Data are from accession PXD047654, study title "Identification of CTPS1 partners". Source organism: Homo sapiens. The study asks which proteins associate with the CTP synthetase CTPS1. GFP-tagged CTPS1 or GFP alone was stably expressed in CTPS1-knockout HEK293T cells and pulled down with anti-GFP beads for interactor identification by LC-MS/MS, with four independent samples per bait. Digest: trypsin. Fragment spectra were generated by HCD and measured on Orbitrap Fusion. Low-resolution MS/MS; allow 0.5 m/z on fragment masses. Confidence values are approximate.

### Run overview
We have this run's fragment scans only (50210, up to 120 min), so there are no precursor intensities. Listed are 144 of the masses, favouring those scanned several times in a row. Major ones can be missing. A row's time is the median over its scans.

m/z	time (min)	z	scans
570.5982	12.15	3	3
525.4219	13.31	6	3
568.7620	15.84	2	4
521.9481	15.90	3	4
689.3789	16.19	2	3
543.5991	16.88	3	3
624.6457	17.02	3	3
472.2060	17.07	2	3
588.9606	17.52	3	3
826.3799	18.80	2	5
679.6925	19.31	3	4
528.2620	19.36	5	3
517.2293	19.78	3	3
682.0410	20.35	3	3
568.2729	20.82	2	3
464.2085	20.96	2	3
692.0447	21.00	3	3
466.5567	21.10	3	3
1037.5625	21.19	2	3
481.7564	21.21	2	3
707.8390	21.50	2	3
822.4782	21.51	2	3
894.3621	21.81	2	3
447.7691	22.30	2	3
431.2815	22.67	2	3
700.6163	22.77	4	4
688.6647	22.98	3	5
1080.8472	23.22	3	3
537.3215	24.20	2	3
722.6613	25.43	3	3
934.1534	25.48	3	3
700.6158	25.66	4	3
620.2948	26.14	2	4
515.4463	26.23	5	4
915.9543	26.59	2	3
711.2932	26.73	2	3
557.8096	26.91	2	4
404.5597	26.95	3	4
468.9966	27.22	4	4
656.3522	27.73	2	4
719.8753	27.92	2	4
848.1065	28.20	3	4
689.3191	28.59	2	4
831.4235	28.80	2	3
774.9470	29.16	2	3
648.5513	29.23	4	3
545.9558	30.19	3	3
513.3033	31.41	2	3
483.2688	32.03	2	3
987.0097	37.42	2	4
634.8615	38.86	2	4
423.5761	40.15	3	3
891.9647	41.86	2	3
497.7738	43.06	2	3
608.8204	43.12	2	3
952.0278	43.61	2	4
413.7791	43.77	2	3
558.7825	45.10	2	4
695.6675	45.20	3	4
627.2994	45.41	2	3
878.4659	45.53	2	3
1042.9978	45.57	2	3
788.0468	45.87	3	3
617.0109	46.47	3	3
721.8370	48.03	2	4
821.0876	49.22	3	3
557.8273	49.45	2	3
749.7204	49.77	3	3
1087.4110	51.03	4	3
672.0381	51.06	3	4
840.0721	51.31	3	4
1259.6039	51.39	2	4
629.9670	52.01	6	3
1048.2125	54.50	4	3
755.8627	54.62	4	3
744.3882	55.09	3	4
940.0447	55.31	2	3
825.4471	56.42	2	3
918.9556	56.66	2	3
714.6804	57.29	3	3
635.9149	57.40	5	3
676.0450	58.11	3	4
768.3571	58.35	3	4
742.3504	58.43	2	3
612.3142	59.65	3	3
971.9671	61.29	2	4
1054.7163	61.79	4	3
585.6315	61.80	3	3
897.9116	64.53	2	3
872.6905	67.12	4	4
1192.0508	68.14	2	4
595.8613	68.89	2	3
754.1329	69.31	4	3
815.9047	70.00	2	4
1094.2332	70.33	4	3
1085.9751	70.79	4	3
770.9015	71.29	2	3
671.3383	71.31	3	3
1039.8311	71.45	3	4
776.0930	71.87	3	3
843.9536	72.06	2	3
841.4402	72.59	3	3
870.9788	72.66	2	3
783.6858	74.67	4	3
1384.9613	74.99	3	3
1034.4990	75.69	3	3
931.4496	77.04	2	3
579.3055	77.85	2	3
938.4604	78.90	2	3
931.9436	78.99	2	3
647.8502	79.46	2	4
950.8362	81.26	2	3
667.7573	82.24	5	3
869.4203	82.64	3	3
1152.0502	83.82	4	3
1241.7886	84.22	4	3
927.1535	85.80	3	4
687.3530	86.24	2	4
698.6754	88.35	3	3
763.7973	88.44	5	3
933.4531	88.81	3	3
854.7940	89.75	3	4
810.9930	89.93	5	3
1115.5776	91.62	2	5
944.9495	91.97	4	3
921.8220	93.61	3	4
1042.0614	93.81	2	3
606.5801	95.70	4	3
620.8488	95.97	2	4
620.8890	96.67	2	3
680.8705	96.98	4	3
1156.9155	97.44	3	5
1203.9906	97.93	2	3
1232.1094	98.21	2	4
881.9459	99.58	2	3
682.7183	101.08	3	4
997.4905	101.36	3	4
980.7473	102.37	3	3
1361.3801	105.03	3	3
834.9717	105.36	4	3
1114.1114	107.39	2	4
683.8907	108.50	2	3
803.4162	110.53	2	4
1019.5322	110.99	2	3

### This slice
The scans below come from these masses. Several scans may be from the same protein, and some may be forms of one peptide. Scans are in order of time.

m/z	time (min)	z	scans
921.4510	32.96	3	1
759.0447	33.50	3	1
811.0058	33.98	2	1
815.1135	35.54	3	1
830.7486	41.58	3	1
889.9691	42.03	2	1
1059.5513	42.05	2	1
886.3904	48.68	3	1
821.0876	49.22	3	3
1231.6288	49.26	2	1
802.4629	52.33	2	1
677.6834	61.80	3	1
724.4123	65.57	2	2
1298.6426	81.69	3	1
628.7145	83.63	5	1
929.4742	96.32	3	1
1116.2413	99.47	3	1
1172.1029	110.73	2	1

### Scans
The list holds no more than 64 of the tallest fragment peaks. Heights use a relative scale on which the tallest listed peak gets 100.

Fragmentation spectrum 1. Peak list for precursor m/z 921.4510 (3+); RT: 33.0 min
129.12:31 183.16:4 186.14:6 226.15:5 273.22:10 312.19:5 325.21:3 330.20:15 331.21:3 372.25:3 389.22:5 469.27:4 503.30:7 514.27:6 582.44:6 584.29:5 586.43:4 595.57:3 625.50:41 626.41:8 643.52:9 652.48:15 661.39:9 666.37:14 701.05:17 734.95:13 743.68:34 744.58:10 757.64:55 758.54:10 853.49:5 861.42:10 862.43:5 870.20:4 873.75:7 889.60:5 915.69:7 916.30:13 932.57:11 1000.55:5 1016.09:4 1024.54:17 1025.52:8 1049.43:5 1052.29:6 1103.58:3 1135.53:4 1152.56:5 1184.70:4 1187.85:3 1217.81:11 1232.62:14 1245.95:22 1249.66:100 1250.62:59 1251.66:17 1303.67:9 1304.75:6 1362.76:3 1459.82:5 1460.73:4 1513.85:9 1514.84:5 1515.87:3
Fragment assignments: 1249.66: y11 | 1250.62: y11 isotope | 757.64: b15^2 | 625.50: y11^2 | 129.12: y1-H2O | 1245.95: y23^2 | 1024.54: y9 | 701.05: b14^2 | 330.20: b4 | 652.48: b13^2 | 1232.62: y11-NH3 | 666.37: y5 | 916.30: y16^2 | 932.57: b10 | 273.22: b3 | 861.42: b9 | 661.39: b7 | 1303.67: b13 | 1513.85: b15 | 643.52: b13-H2O^2 or b7-H2O | 1025.52: y9 isotope | 503.30: y4 | 514.27: b6 | 1304.75: b13 isotope | 389.22: y3 | 1459.82: y13 | 889.60: b18-H2O^2 | 1514.84: b15 isotope | 312.19: b4-H2O | 1152.56: y10 | 1135.53: y10-NH3 | 1016.09: y18^2 | 870.20: b17^2 | 1460.73: y13 isotope | 1187.85: b23^2 | 1362.76: y12 | 595.57: b12^2 | 372.25: y3-NH3
Shortlist:
1) SGKGPSFAEAKENPLPQGSVDYNNQK, high, 99%
Protein: Tudor domain-containing protein 3 (TDRD3, Q9H7E2)

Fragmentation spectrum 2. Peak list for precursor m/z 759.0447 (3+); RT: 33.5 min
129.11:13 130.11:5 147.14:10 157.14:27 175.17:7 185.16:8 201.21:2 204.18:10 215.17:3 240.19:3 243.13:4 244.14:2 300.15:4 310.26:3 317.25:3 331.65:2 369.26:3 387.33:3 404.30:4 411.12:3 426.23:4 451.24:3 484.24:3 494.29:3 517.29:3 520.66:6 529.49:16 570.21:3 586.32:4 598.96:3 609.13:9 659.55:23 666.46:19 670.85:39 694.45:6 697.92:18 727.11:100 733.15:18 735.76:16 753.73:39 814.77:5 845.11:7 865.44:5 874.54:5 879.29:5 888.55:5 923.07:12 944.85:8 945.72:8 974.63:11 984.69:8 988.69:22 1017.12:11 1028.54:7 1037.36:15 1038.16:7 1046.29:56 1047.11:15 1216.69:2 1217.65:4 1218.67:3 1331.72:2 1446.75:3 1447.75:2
Fragment assignments: 1046.29: y18^2 | 157.14: a2 | 659.55: y17^3 | 988.69: y17^2 | 666.46: y5 | 697.92: y18^3 | 735.76: y19^3 | 1037.36: y18-H2O^2 or y18-NH3^2 | 129.11: y1-H2O | 974.63: b18-H2O^2 | 147.14: y1 | 609.13: y10^2 | 944.85: y16^2 | 185.16: b2 | 865.44: y7 | 874.54: b16-H2O^2 | 300.15: b3 | 1446.75: y12 | 411.12: y3 | 387.33: b4 | 570.21: b6-H2O | 310.26: y2 | 369.26: b4-H2O | 1447.75: y12 isotope | 1331.72: y11 | 1216.69: y10
Shortlist:
1) AIDSSNLKDDYSTAQRVTYK, high, 99%
Protein: PCI domain-containing protein 2 (PCID2, Q5JVF3)

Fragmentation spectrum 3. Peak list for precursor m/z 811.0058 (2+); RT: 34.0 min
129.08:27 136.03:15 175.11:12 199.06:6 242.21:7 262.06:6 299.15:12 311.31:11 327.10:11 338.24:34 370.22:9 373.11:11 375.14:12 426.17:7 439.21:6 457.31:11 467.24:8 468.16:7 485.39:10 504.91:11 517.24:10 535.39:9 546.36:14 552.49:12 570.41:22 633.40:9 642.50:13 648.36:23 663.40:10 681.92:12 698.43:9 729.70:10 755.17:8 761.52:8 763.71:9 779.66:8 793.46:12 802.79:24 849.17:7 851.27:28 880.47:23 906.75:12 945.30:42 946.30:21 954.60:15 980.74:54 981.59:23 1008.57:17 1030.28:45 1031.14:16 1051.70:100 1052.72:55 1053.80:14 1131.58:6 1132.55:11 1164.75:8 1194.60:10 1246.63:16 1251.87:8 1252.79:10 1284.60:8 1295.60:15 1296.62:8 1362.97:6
Fragment assignments: 1051.70: y10 | 1052.72: y10 isotope | 129.08: y1-H2O | 570.41: b5 | 954.60: y9 | 552.49: b5-H2O | 457.31: b4 | 517.24: y4 | 370.22: b3 | 1164.75: y11 | 1251.87: y12 | 439.21: b4-H2O | 1362.97: y13-NH3
Shortlist:
1) LKQSLPPGLAVKELK, high, 99%
Protein: Large ribosomal subunit protein eL38 (RPL38, P63173)

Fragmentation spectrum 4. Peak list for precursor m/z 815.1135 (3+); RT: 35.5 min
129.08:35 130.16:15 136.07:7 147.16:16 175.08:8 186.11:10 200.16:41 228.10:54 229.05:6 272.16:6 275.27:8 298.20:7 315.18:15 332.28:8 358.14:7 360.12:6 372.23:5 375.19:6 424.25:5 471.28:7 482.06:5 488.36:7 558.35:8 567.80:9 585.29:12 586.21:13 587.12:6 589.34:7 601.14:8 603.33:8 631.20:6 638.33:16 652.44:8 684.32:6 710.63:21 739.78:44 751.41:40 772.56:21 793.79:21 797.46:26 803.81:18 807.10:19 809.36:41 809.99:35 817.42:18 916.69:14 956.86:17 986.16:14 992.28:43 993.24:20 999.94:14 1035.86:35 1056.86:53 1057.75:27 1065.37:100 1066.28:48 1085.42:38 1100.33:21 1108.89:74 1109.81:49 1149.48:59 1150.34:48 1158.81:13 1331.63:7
Fragment assignments: 1065.37: y20^2 | 1108.89: y21^2 | 1149.48: b22^2 | 228.10: b2 | 1056.86: b20^2 | 739.78: y21^3 | 809.36: p-H2O^3 | 200.16: a2 | 1085.42: y10 or b21^2 | 129.08: y1-H2O | 710.63: y20^3 | 793.79: b15^2 | 147.16: y1 | 315.18: b3 | 999.94: b19^2 | 332.28: y3 | 275.27: y2 | 471.28: a5 | 298.20: b3-NH3 | 482.06: b5-NH3
Shortlist:
1) NLSPSFSRPASTIARPNMALGKK, fairly high, 90%
Protein: Lysine-rich nucleolar protein 1 (KNOP1, Q1ED39)

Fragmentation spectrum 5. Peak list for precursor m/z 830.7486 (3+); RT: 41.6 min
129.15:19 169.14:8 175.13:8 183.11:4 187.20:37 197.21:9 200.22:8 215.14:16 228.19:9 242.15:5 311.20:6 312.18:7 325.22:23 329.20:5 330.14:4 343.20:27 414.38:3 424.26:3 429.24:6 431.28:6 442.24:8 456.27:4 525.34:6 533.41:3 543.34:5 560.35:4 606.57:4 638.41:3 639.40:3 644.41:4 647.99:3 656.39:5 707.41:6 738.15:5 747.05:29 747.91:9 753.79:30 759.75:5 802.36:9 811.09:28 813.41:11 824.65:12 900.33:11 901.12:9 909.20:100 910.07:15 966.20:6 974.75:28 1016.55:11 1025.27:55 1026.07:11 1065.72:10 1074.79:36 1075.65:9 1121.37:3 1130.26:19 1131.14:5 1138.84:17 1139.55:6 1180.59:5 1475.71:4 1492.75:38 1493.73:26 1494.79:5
Fragment assignments: 909.20: y15^2 | 1025.27: y17^2 | 1492.75: y12 | 187.20: a2 | 1074.79: y18^2 | 747.05: y12^2 | 974.75: y16^2 | 811.09: y13^2 | 343.20: b3 | 1493.73: y12 isotope | 325.22: b3-H2O | 1138.84: y19^2 | 215.14: b2 | 900.33: y15-H2O^2 or y15-NH3^2 | 1065.72: y8 or y18-H2O^2 | 197.21: b2-H2O | 802.36: y13-NH3^2 or y13-H2O^2 | 175.13: y1 | 442.24: b4 | 431.28: y3 | 707.41: y5 | 525.34: b5-H2O | 1180.59: y9 | 759.75: y19^3 | 606.57: y15^3 | 1475.71: y12-NH3 | 560.35: y4 | 424.26: b4-H2O | 533.41: y8^2 | 647.99: y10^2
Shortlist:
1) TLQVTMPVKPTNDNDEFEKQR, high, 99%
Protein: Tudor domain-containing protein 3 (TDRD3, Q9H7E2)

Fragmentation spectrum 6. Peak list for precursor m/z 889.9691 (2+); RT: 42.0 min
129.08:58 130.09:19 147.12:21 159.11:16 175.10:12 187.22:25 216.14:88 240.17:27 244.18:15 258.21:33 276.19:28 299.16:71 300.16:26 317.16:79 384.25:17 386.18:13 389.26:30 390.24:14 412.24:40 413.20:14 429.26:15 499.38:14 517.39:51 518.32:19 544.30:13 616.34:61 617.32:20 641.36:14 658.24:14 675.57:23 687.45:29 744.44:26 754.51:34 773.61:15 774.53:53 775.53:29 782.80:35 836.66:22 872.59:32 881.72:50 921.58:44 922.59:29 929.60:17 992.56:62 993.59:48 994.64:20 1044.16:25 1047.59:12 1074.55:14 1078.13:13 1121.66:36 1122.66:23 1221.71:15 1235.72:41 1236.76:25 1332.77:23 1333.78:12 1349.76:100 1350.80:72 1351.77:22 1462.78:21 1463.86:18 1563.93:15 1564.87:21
Fragment assignments: 1349.76: y12 | 216.14: b2 | 317.16: b3 | 1350.80: y12 isotope | 299.16: b3-H2O | 992.56: y9 | 129.08: y1-H2O | 774.53: y7 | 517.39: y4 | 993.59: y9 isotope | 921.58: y8 | 1235.72: y11 | 412.24: b4-H2O | 1121.66: y10 | 782.80: y14^2 | 258.21: y2-H2O | 389.26: y3 | 922.59: y8 isotope | 775.53: y7 isotope | 687.45: y6 | 276.19: y2 | 1236.76: y11 isotope | 1122.66: y10 isotope | 675.57: y12^2 | 1332.77: y12-NH3 | 147.12: y1 | 1462.78: y13 | 518.32: y4 isotope | 1463.86: y13 isotope | 773.61: y14-H2O^2 | 1563.93: y14 | 658.24: b6 | 641.36: b6-NH3 | 1074.55: b10-H2O | 499.38: y4-H2O | 544.30: b5 | 1333.78: y12-NH3 isotope
Shortlist:
1) SQTINNEAFSGIKIEK, high, 99%
Protein: Tudor domain-containing protein 3 (TDRD3, Q9H7E2)

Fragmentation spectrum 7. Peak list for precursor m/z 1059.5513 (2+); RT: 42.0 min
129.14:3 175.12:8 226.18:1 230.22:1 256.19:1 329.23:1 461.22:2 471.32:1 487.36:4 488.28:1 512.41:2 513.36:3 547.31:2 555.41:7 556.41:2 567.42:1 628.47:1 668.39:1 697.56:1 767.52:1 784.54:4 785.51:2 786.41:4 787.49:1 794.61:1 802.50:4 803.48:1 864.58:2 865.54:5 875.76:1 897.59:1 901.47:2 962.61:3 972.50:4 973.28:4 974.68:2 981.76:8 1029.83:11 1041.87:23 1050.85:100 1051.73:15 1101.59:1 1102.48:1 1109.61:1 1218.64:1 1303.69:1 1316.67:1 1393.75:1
Fragment assignments: 1050.85: p-H2O^2 | 175.12: y1 | 555.41: y9-H2O^2 | 972.50: b18^2 | 487.36: y3 | 802.50: y6 | 784.54: y6-H2O | 513.36: b6-H2O | 1316.67: b13 | 803.48: y6 isotope | 488.28: y3 isotope
Shortlist:
1) TAATSVPAYEPLDSLDRRR, fairly high, 90%
Protein: RNA-binding protein 15 (RBM15, Q96T37)

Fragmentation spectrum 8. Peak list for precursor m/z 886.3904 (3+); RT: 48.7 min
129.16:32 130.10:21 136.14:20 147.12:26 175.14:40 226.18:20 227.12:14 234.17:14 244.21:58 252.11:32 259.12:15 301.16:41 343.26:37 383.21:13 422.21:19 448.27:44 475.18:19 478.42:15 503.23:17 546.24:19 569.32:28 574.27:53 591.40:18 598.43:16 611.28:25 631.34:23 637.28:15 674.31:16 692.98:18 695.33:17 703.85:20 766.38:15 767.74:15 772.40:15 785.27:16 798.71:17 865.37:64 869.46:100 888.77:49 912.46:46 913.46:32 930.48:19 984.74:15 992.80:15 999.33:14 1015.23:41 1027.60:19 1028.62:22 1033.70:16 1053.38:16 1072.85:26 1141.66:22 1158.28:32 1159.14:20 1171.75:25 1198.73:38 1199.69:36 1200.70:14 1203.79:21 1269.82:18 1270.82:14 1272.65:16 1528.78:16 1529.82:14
Fragment assignments: 1015.23: y19^2 | 343.26: y3 | 252.11: b3 | 1158.28: b22^2 | 129.16: y1-H2O | 147.12: y1 | 1072.85: y20^2 | 1141.66: y11-NH3 | 1203.79: y22^2 | 136.14: immonium Y | 1027.60: y10 | 1053.38: b20^2 | 1272.65: y12 | 637.28: y12^2 | 767.74: y14^2 | 766.38: y7 | 772.40: b22^3 | 234.17: b3-H2O
Shortlist:
1) GGHM(+15.99)DDGGYSMNFNMSSSRGPLPVK, medium, 75%
2) GGHMDDGGYSM(+15.99)NFNMSSSRGPLPVK, very low, 10%
The doubt is over which residue is modified.
Protein: RNA-binding motif protein, X chromosome (RBMX, P38159) (or a close relative)

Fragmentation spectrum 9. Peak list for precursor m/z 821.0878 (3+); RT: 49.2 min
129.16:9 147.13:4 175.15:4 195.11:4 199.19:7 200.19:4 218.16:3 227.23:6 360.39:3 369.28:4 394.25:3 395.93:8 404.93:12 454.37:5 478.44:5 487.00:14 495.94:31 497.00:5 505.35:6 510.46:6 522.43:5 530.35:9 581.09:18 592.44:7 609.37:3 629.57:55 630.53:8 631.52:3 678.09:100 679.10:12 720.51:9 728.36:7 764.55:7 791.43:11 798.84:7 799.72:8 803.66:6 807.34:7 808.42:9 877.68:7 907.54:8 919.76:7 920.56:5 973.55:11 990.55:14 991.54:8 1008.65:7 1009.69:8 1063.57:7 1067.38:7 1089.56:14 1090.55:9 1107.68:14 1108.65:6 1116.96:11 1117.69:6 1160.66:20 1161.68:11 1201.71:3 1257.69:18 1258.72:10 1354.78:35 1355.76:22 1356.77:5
Fragment assignments: 678.09: y13^2 | 629.57: y12^2 | 1354.78: y13 | 495.94: b9-H2O^2 | 1355.76: y13 isotope | 1160.66: y11 | 581.09: y11^2 | 1257.69: y12 | 1089.56: b10-H2O | 1107.68: b10 | 990.55: b9-H2O | 404.93: b7^2 | 1161.68: y11 isotope | 791.43: b7-NH3 | 1258.72: y12 isotope | 808.42: b7 | 530.35: y5 | 129.16: y1-H2O or b2^2 | 395.93: b7-H2O^2 | 907.54: b8 | 728.36: b14^2 | 764.55: y7 | 1008.65: b9 | 1063.57: y10 | 1108.65: b10 isotope | 522.43: b4 | 454.37: b8^2 | 369.28: b6^2 | 147.13: y1 | 609.37: b5 | 394.25: b3 | 218.16: y2
Shortlist:
1) QQHQSQAVTVPPPGLESFPSQAK, high, 99%
Protein: Ubiquitin-associated protein 2 (UBAP2, Q5T6F2)

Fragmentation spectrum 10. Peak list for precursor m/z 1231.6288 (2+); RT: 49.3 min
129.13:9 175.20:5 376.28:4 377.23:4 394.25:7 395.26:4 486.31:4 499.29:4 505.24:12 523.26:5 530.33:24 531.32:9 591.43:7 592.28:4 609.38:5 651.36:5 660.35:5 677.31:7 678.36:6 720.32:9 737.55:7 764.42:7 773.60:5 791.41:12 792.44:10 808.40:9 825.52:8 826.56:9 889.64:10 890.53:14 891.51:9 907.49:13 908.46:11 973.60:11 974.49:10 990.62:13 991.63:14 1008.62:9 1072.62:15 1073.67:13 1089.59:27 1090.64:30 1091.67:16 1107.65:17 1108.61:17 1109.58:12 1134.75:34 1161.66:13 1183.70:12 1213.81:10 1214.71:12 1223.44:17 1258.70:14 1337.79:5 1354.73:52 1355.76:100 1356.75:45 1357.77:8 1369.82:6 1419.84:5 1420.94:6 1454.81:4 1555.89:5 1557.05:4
Fragment assignments: 1354.73: y13 | 1090.64: b10-NH3 | 1089.59: b10-H2O | 530.33: y5 | 1107.65: b10 | 1091.67: b10-NH3 isotope | 890.53: b8-NH3 | 991.63: b9-NH3 | 990.62: b9-H2O | 907.49: b8 | 505.24: b4-NH3 | 791.41: b7-NH3 | 889.64: b8-H2O | 531.32: y5 isotope | 1008.62: b9 | 720.32: b6-NH3 | 891.51: b8-NH3 isotope | 129.13: y1-H2O | 808.40: b7 | 394.25: b3 | 737.55: b6 | 591.43: b5-H2O | 677.31: y6 | 764.42: y7 | 1337.79: y13-NH3 | 651.36: b12^2 | 660.35: y6-NH3 | 609.38: b5 | 377.23: b3-NH3 | 376.28: b3-H2O
Shortlist:
1) QQHQSQAVTVPPPGLESFPSQAK at M+1, fairly high, 90%
2) QQHQSQAVTVPPPGLESFPSQ(+0.98)AK, very low, 10%
Deamidation and a 13C precursor both add about 1 Da.
Protein: Ubiquitin-associated protein 2 (UBAP2, Q5T6F2)

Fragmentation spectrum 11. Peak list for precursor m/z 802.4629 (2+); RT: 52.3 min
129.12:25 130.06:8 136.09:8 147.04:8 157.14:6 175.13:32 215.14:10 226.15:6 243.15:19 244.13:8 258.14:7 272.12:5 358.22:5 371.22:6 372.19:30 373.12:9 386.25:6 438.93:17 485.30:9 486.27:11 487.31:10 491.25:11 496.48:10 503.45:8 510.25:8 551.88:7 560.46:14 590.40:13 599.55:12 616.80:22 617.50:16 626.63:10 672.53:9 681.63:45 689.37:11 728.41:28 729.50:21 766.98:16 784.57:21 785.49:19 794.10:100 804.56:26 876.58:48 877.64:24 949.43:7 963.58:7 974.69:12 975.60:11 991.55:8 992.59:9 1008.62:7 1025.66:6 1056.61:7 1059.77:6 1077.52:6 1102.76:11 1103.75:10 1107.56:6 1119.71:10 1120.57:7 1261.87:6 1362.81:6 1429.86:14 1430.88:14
Fragment assignments: 876.58: y7 | 681.63: y11^2 | 175.13: y1 | 372.19: b3 | 728.41: b6 | 877.64: y7 isotope | 729.50: y6 | 243.15: b2 | 438.93: y7^2 | 1429.86: b12 | 560.46: y9^2 | 1430.88: b12 isotope | 486.27: y4-NH3 | 1102.76: y9-NH3 | 496.48: y8^2 | 1119.71: y9 | 1103.75: y9-NH3 isotope | 215.14: a2 | 672.53: y11-H2O^2 | 485.30: b4 | 373.12: b3 isotope | 991.55: y8 | 503.45: y4 | 1120.57: y9 isotope | 226.15: b2-NH3 | 157.14: y1-H2O
Shortlist:
1) IEEIKDFLLTARR, high, 99%
Protein: Large ribosomal subunit protein eL38 (RPL38, P63173)

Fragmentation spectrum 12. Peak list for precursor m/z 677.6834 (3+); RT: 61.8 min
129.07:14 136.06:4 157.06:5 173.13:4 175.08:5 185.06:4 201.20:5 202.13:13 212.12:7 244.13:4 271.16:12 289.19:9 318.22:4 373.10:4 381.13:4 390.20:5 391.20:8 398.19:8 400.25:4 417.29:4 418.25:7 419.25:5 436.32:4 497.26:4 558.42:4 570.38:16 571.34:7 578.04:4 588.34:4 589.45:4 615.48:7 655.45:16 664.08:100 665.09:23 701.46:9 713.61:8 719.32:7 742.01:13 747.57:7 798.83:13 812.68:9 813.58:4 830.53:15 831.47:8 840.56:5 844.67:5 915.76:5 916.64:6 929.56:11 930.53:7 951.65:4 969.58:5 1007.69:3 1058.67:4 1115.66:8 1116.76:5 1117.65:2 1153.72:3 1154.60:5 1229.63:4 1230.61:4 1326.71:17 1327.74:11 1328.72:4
Fragment assignments: 664.08: y12^2 | 1326.71: y12 | 570.38: y5 | 830.53: y7 | 798.83: y15^2 | 202.13: b2 | 742.01: y14^2 | 271.16: b3-H2O | 1327.74: y12 isotope | 929.56: y8 | 701.46: y6 | 289.19: b3 | 831.47: y7 isotope | 1115.66: y10 | 713.61: y13^2 | 615.48: y11^2 | 418.25: b4-H2O | 571.34: y5 isotope | 930.53: y8 isotope | 916.64: b9 | 1116.76: y10 isotope | 175.08: y1 | 915.76: y17^2 | 558.42: y10^2 | 185.06: b2-NH3 | 588.34: b6-H2O | 436.32: b4 | 1058.67: y9 | 1229.63: y11
Shortlist:
1) SNSFIGVPNGEVEMPLKGR, high, 99%
Protein: Tudor domain-containing protein 3 (TDRD3, Q9H7E2)

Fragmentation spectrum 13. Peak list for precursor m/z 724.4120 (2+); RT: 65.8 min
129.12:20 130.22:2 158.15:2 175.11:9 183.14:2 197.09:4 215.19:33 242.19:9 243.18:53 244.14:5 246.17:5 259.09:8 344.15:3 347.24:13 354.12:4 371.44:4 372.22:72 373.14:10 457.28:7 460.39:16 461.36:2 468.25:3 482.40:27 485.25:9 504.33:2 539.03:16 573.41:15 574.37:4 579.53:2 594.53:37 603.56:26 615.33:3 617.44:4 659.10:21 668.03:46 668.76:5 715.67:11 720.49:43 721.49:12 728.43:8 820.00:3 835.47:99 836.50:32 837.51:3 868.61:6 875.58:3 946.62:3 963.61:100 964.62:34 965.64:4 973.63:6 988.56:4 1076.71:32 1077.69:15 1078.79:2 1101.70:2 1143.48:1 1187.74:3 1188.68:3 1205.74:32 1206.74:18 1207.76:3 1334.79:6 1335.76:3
Relative to scan 11, the neutral mass is about 156.10 Da lighter. The peaks in common include that scan's b2, b3, b4, b6 and y1. Moved by the same mass: that scan's y4 to 347.24 (y3 here), y6 to 573.41 (y5 here), y7 to 720.49 (y6 here), y8 to 835.47 (y7 here), y9 to 963.61 (y8 here).
Fragment assignments: 963.61: y8 | 835.47: y7 | 372.22: b3 | 243.18: b2 | 668.03: y11^2 | 720.49: y6 | 594.53: y10-H2O^2 | 964.62: y8 isotope | 215.19: a2 | 1205.74: y10 | 1076.71: y9 | 836.50: y7 isotope | 482.40: y8^2 | 603.56: y10^2 | 659.10: y11-H2O^2 | 1206.74: y10 isotope | 539.03: y9^2 | 460.39: y4 | 1077.69: y9 isotope | 573.41: y5 | 347.24: y3 | 721.49: y6 isotope | 715.67: p-H2O^2 | 373.14: b3 isotope | 485.25: b4 | 175.11: y1 | 728.43: b6 | 457.28: a4 | 1334.79: y11 | 246.17: y2 | 988.56: b8 | 574.37: y5 isotope | 354.12: b3-H2O | 468.25: b4-NH3 | 946.62: y8-NH3 | 1335.76: y11 isotope | 1188.68: y10-NH3 | 1187.74: y10-H2O | 875.58: b7 | 344.15: a3 | 461.36: y4 isotope | 1101.70: b9 | 158.15: y1-NH3
Shortlist:
1) IEEIKDFLLTAR, high, 99%
Protein: Large ribosomal subunit protein eL38 (RPL38, P63173)

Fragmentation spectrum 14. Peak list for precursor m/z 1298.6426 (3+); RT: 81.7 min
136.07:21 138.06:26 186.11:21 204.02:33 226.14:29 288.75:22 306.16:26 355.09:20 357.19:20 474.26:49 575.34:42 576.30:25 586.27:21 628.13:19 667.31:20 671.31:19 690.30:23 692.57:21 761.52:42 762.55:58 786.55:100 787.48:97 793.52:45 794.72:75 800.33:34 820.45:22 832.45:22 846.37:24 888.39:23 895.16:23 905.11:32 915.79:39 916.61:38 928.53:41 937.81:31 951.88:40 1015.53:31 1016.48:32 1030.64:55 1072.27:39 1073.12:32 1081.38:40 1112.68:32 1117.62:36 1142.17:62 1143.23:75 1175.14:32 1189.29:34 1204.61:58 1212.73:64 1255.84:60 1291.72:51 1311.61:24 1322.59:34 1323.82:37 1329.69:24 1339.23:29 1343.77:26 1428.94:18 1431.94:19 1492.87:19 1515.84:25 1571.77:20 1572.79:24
Fragment assignments: 1204.61: y12 | 1030.64: y10 | 1291.72: y13 | 474.26: y4 | 793.52: b16^2 | 761.52: y7 | 575.34: y5 | 928.53: b9 | 1117.62: y11 | 800.33: b7 | 1112.68: b11 | 1015.53: b10 | 937.81: b19^2 | 1311.61: y26^2 | 832.45: y8 | 692.57: b14^2 | 357.19: a3 | 671.31: b6 | 1431.94: b29^2
Shortlist:
1) RDISAQEGASPASLMAMGTTSPQLSLSSSPTASVTPTTR at M+2, high, 99%
Protein: Cytospin-A (SPECC1L, Q69YQ0)

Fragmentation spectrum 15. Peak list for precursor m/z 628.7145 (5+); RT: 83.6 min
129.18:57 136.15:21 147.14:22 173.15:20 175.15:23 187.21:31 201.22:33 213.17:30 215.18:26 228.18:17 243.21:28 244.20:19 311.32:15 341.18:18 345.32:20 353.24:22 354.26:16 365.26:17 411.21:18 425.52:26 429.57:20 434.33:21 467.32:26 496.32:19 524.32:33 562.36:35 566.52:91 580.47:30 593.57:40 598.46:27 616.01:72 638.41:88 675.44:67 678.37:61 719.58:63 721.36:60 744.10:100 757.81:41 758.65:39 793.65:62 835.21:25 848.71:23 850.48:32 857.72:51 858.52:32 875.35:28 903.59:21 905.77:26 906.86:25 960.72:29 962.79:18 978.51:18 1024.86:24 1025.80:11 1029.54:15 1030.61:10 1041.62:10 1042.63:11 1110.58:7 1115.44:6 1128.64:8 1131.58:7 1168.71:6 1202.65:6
Fragment assignments: 638.41: b6 | 721.36: y6 | 129.18: y1-H2O | 201.22: y2-NH3 | 524.32: b5 | 850.48: b8 | 858.52: y7 | 875.35: y14^2 | 1024.86: y17^2 | 147.14: y1 | 136.15: immonium Y | 496.32: a5 | 978.51: b9 | 411.21: b4 | 365.26: y3
Shortlist:
1) SGEHLNPDQLEAVEKYEEVLHNLEFAK at M+1, high, 99%
Protein: Caprin-2 (CAPRIN2, Q6IMN6)

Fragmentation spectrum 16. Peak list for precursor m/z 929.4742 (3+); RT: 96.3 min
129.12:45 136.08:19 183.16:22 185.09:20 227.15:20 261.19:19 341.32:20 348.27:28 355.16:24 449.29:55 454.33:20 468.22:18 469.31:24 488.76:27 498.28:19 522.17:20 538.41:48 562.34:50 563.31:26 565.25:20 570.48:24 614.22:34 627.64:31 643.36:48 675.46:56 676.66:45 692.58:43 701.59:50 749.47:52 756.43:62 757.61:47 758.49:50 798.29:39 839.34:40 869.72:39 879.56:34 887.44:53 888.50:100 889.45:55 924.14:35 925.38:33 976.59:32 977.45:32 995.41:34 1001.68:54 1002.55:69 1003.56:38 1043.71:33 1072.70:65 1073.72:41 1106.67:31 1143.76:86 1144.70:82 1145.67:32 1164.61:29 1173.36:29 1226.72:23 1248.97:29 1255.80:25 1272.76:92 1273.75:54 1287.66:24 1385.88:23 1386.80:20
Fragment assignments: 888.50: y8 | 1272.76: y12 | 1143.76: y11 | 1002.55: b9 | 1072.70: y10 | 756.43: b7 | 675.46: y6 | 449.29: y4 | 889.45: y8 isotope | 1273.75: y12 isotope | 1001.68: y9 | 887.44: b8 | 701.59: b13^2 | 562.34: y5 | 643.36: b6 | 129.12: y1-H2O | 1073.72: y10 isotope | 1003.56: b9 isotope | 348.27: y3 | 1287.66: b12 | 1385.88: y13 | 183.16: b2-H2O | 1386.80: y13 isotope | 261.19: y2
Shortlist:
1) EASRQALMDNGNNLEAALNVLLTSNK, high, 99%
Protein: Tudor domain-containing protein 3 (TDRD3, Q9H7E2)

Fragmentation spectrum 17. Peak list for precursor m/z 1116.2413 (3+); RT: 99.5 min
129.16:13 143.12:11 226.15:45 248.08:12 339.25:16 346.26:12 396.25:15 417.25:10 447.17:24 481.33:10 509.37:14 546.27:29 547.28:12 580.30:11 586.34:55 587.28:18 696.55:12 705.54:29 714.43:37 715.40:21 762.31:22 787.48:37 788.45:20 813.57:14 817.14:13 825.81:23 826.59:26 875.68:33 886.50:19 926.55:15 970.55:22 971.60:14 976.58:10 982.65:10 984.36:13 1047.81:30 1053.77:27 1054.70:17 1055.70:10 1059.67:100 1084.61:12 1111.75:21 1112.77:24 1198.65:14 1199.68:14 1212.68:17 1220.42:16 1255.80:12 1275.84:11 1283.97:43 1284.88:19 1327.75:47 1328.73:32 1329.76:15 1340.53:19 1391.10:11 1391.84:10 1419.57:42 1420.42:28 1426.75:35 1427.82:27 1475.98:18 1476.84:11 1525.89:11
Fragment assignments: 1327.75: y11 | 1283.97: y23^2 | 1419.57: y26^2 | 1426.75: y12 | 875.68: y15-H2O^2 | 1328.73: y11 isotope | 1427.82: y12 isotope | 970.55: y8 | 1340.53: y24^2 | 1212.68: y10 | 1220.42: y21^2 | 396.25: b4 | 1199.68: b13-NH3 | 509.37: b5 | 971.60: y8 isotope | 1198.65: b13-H2O | 129.16: y1-H2O | 346.26: y3 | 1255.80: y22^2 | 1391.10: y25^2 | 1525.89: y13 | 143.12: a2 | 580.30: y5 | 417.25: y4 | 481.33: a5
Shortlist:
1) GLPQLGTLGAGNHYAEIQ(+0.98)VVDEIFNEYAAKK, low, 45%
2) GLPQLGTLGAGN(+0.98)HYAEIQVVDEIFNEYAAKK, very low, 35%
3) GLPQLGTLGAGNHYAEIQVVDEIFN(+0.98)EYAAKK, very low, 5%
4) GLPQLGTLGAGNHYAEIQVVDEIFNEYAAKK at M+1, very low, 5%
Protein: RNA-splicing ligase RtcB homolog (RTCB, Q9Y3I0)

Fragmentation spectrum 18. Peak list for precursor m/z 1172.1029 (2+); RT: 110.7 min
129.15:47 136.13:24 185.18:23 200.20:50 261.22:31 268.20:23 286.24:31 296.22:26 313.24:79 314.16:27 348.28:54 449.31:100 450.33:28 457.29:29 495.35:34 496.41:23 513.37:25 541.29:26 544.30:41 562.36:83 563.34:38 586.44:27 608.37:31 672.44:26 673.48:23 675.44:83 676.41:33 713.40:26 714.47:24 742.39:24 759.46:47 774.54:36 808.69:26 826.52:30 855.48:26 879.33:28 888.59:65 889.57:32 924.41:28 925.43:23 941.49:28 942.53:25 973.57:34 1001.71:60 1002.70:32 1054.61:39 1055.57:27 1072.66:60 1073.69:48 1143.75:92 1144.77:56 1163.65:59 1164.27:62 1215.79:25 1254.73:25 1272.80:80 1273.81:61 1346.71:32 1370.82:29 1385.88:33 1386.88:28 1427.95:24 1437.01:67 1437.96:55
Against scan 16, the neutral mass is about 443.21 Da lighter. Shared peaks include that scan's y5, y6, y8, y9, y10, y11, y12 and y13. Shifted by that mass: that scan's b6 to 200.20 (b2 here), b7 to 313.24 (b3 here).
Fragment assignments: 449.31: y4 | 1143.75: y11 | 675.44: y6 | 562.36: y5 | 1272.80: y12 | 313.24: b3 | 888.59: y8 | 1273.81: y12 isotope | 1072.66: y10 | 1001.71: y9 | 1144.77: y11 isotope | 348.28: y3 | 200.20: b2 | 1073.69: y10 isotope | 129.15: y1-H2O | 563.34: y5 isotope | 774.54: y7 | 1385.88: y13 | 676.41: y6 isotope | 1002.70: y9 isotope | 889.57: y8 isotope | 261.22: y2 | 826.52: b8-H2O | 450.33: y4 isotope | 941.49: b9-NH3 | 1386.88: y13 isotope | 713.40: b7-NH3 | 541.29: b5-H2O | 296.22: b3-NH3 | 1254.73: y12-H2O
Shortlist:
1) QALMDNGNNLEAALNVLLTSNK, high, 99%
Protein: Tudor domain-containing protein 3 (TDRD3, Q9H7E2)

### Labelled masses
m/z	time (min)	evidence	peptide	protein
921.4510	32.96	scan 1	SGKGPSFAEAKENPLPQGSVDYNNQK	TDRD3
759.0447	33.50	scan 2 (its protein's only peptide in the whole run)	AIDSSNLKDDYSTAQRVTYK	PCID2 (rests on one peptide)
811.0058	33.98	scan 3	LKQSLPPGLAVKELK	RPL38
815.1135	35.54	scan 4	NLSPSFSRPASTIARPNMALGKK	KNOP1
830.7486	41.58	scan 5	TLQVTMPVKPTNDNDEFEKQR	TDRD3
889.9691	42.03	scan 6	SQTINNEAFSGIKIEK	TDRD3
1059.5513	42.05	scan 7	TAATSVPAYEPLDSLDRRR	RBM15
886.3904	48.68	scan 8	GGHM(+15.99)DDGGYSMNFNMSSSRGPLPVK (site uncertain)	RBMX (or a close relative)
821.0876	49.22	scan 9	QQHQSQAVTVPPPGLESFPSQAK	UBAP2
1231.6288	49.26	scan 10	QQHQSQAVTVPPPGLESFPSQAK at M+1	UBAP2
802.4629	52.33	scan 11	IEEIKDFLLTARR	RPL38
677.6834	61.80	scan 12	SNSFIGVPNGEVEMPLKGR	TDRD3
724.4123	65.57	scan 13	IEEIKDFLLTAR	RPL38
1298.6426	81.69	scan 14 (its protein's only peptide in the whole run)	RDISAQEGASPASLMAMGTTSPQLSLSSSPTASVTPTTR at M+2	SPECC1L (rests on one peptide)
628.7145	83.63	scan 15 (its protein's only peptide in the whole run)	SGEHLNPDQLEAVEKYEEVLHNLEFAK at M+1	CAPRIN2 (rests on one peptide)
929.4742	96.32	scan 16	EASRQALMDNGNNLEAALNVLLTSNK	TDRD3
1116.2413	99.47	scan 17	GLPQLGTLGAGNHYAEIQ(+0.98)VVDEIFNEYAAKK (modification uncertain)	RTCB
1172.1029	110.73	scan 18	QALMDNGNNLEAALNVLLTSNK	TDRD3

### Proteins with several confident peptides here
- Scans 1, 5, 6, 12, 16 and 18: 6 peptides of Tudor domain-containing protein 3 (TDRD3, Q9H7E2). These scans cover residues 114-134, 210-235, 414-439, 458-473 and 487-505 of its 651 residues.
- Scans 3, 11 and 13: 3 peptides of Large ribosomal subunit protein eL38 (RPL38, P63173). These scans cover residues 5-17 and 56-70 of its 70 residues.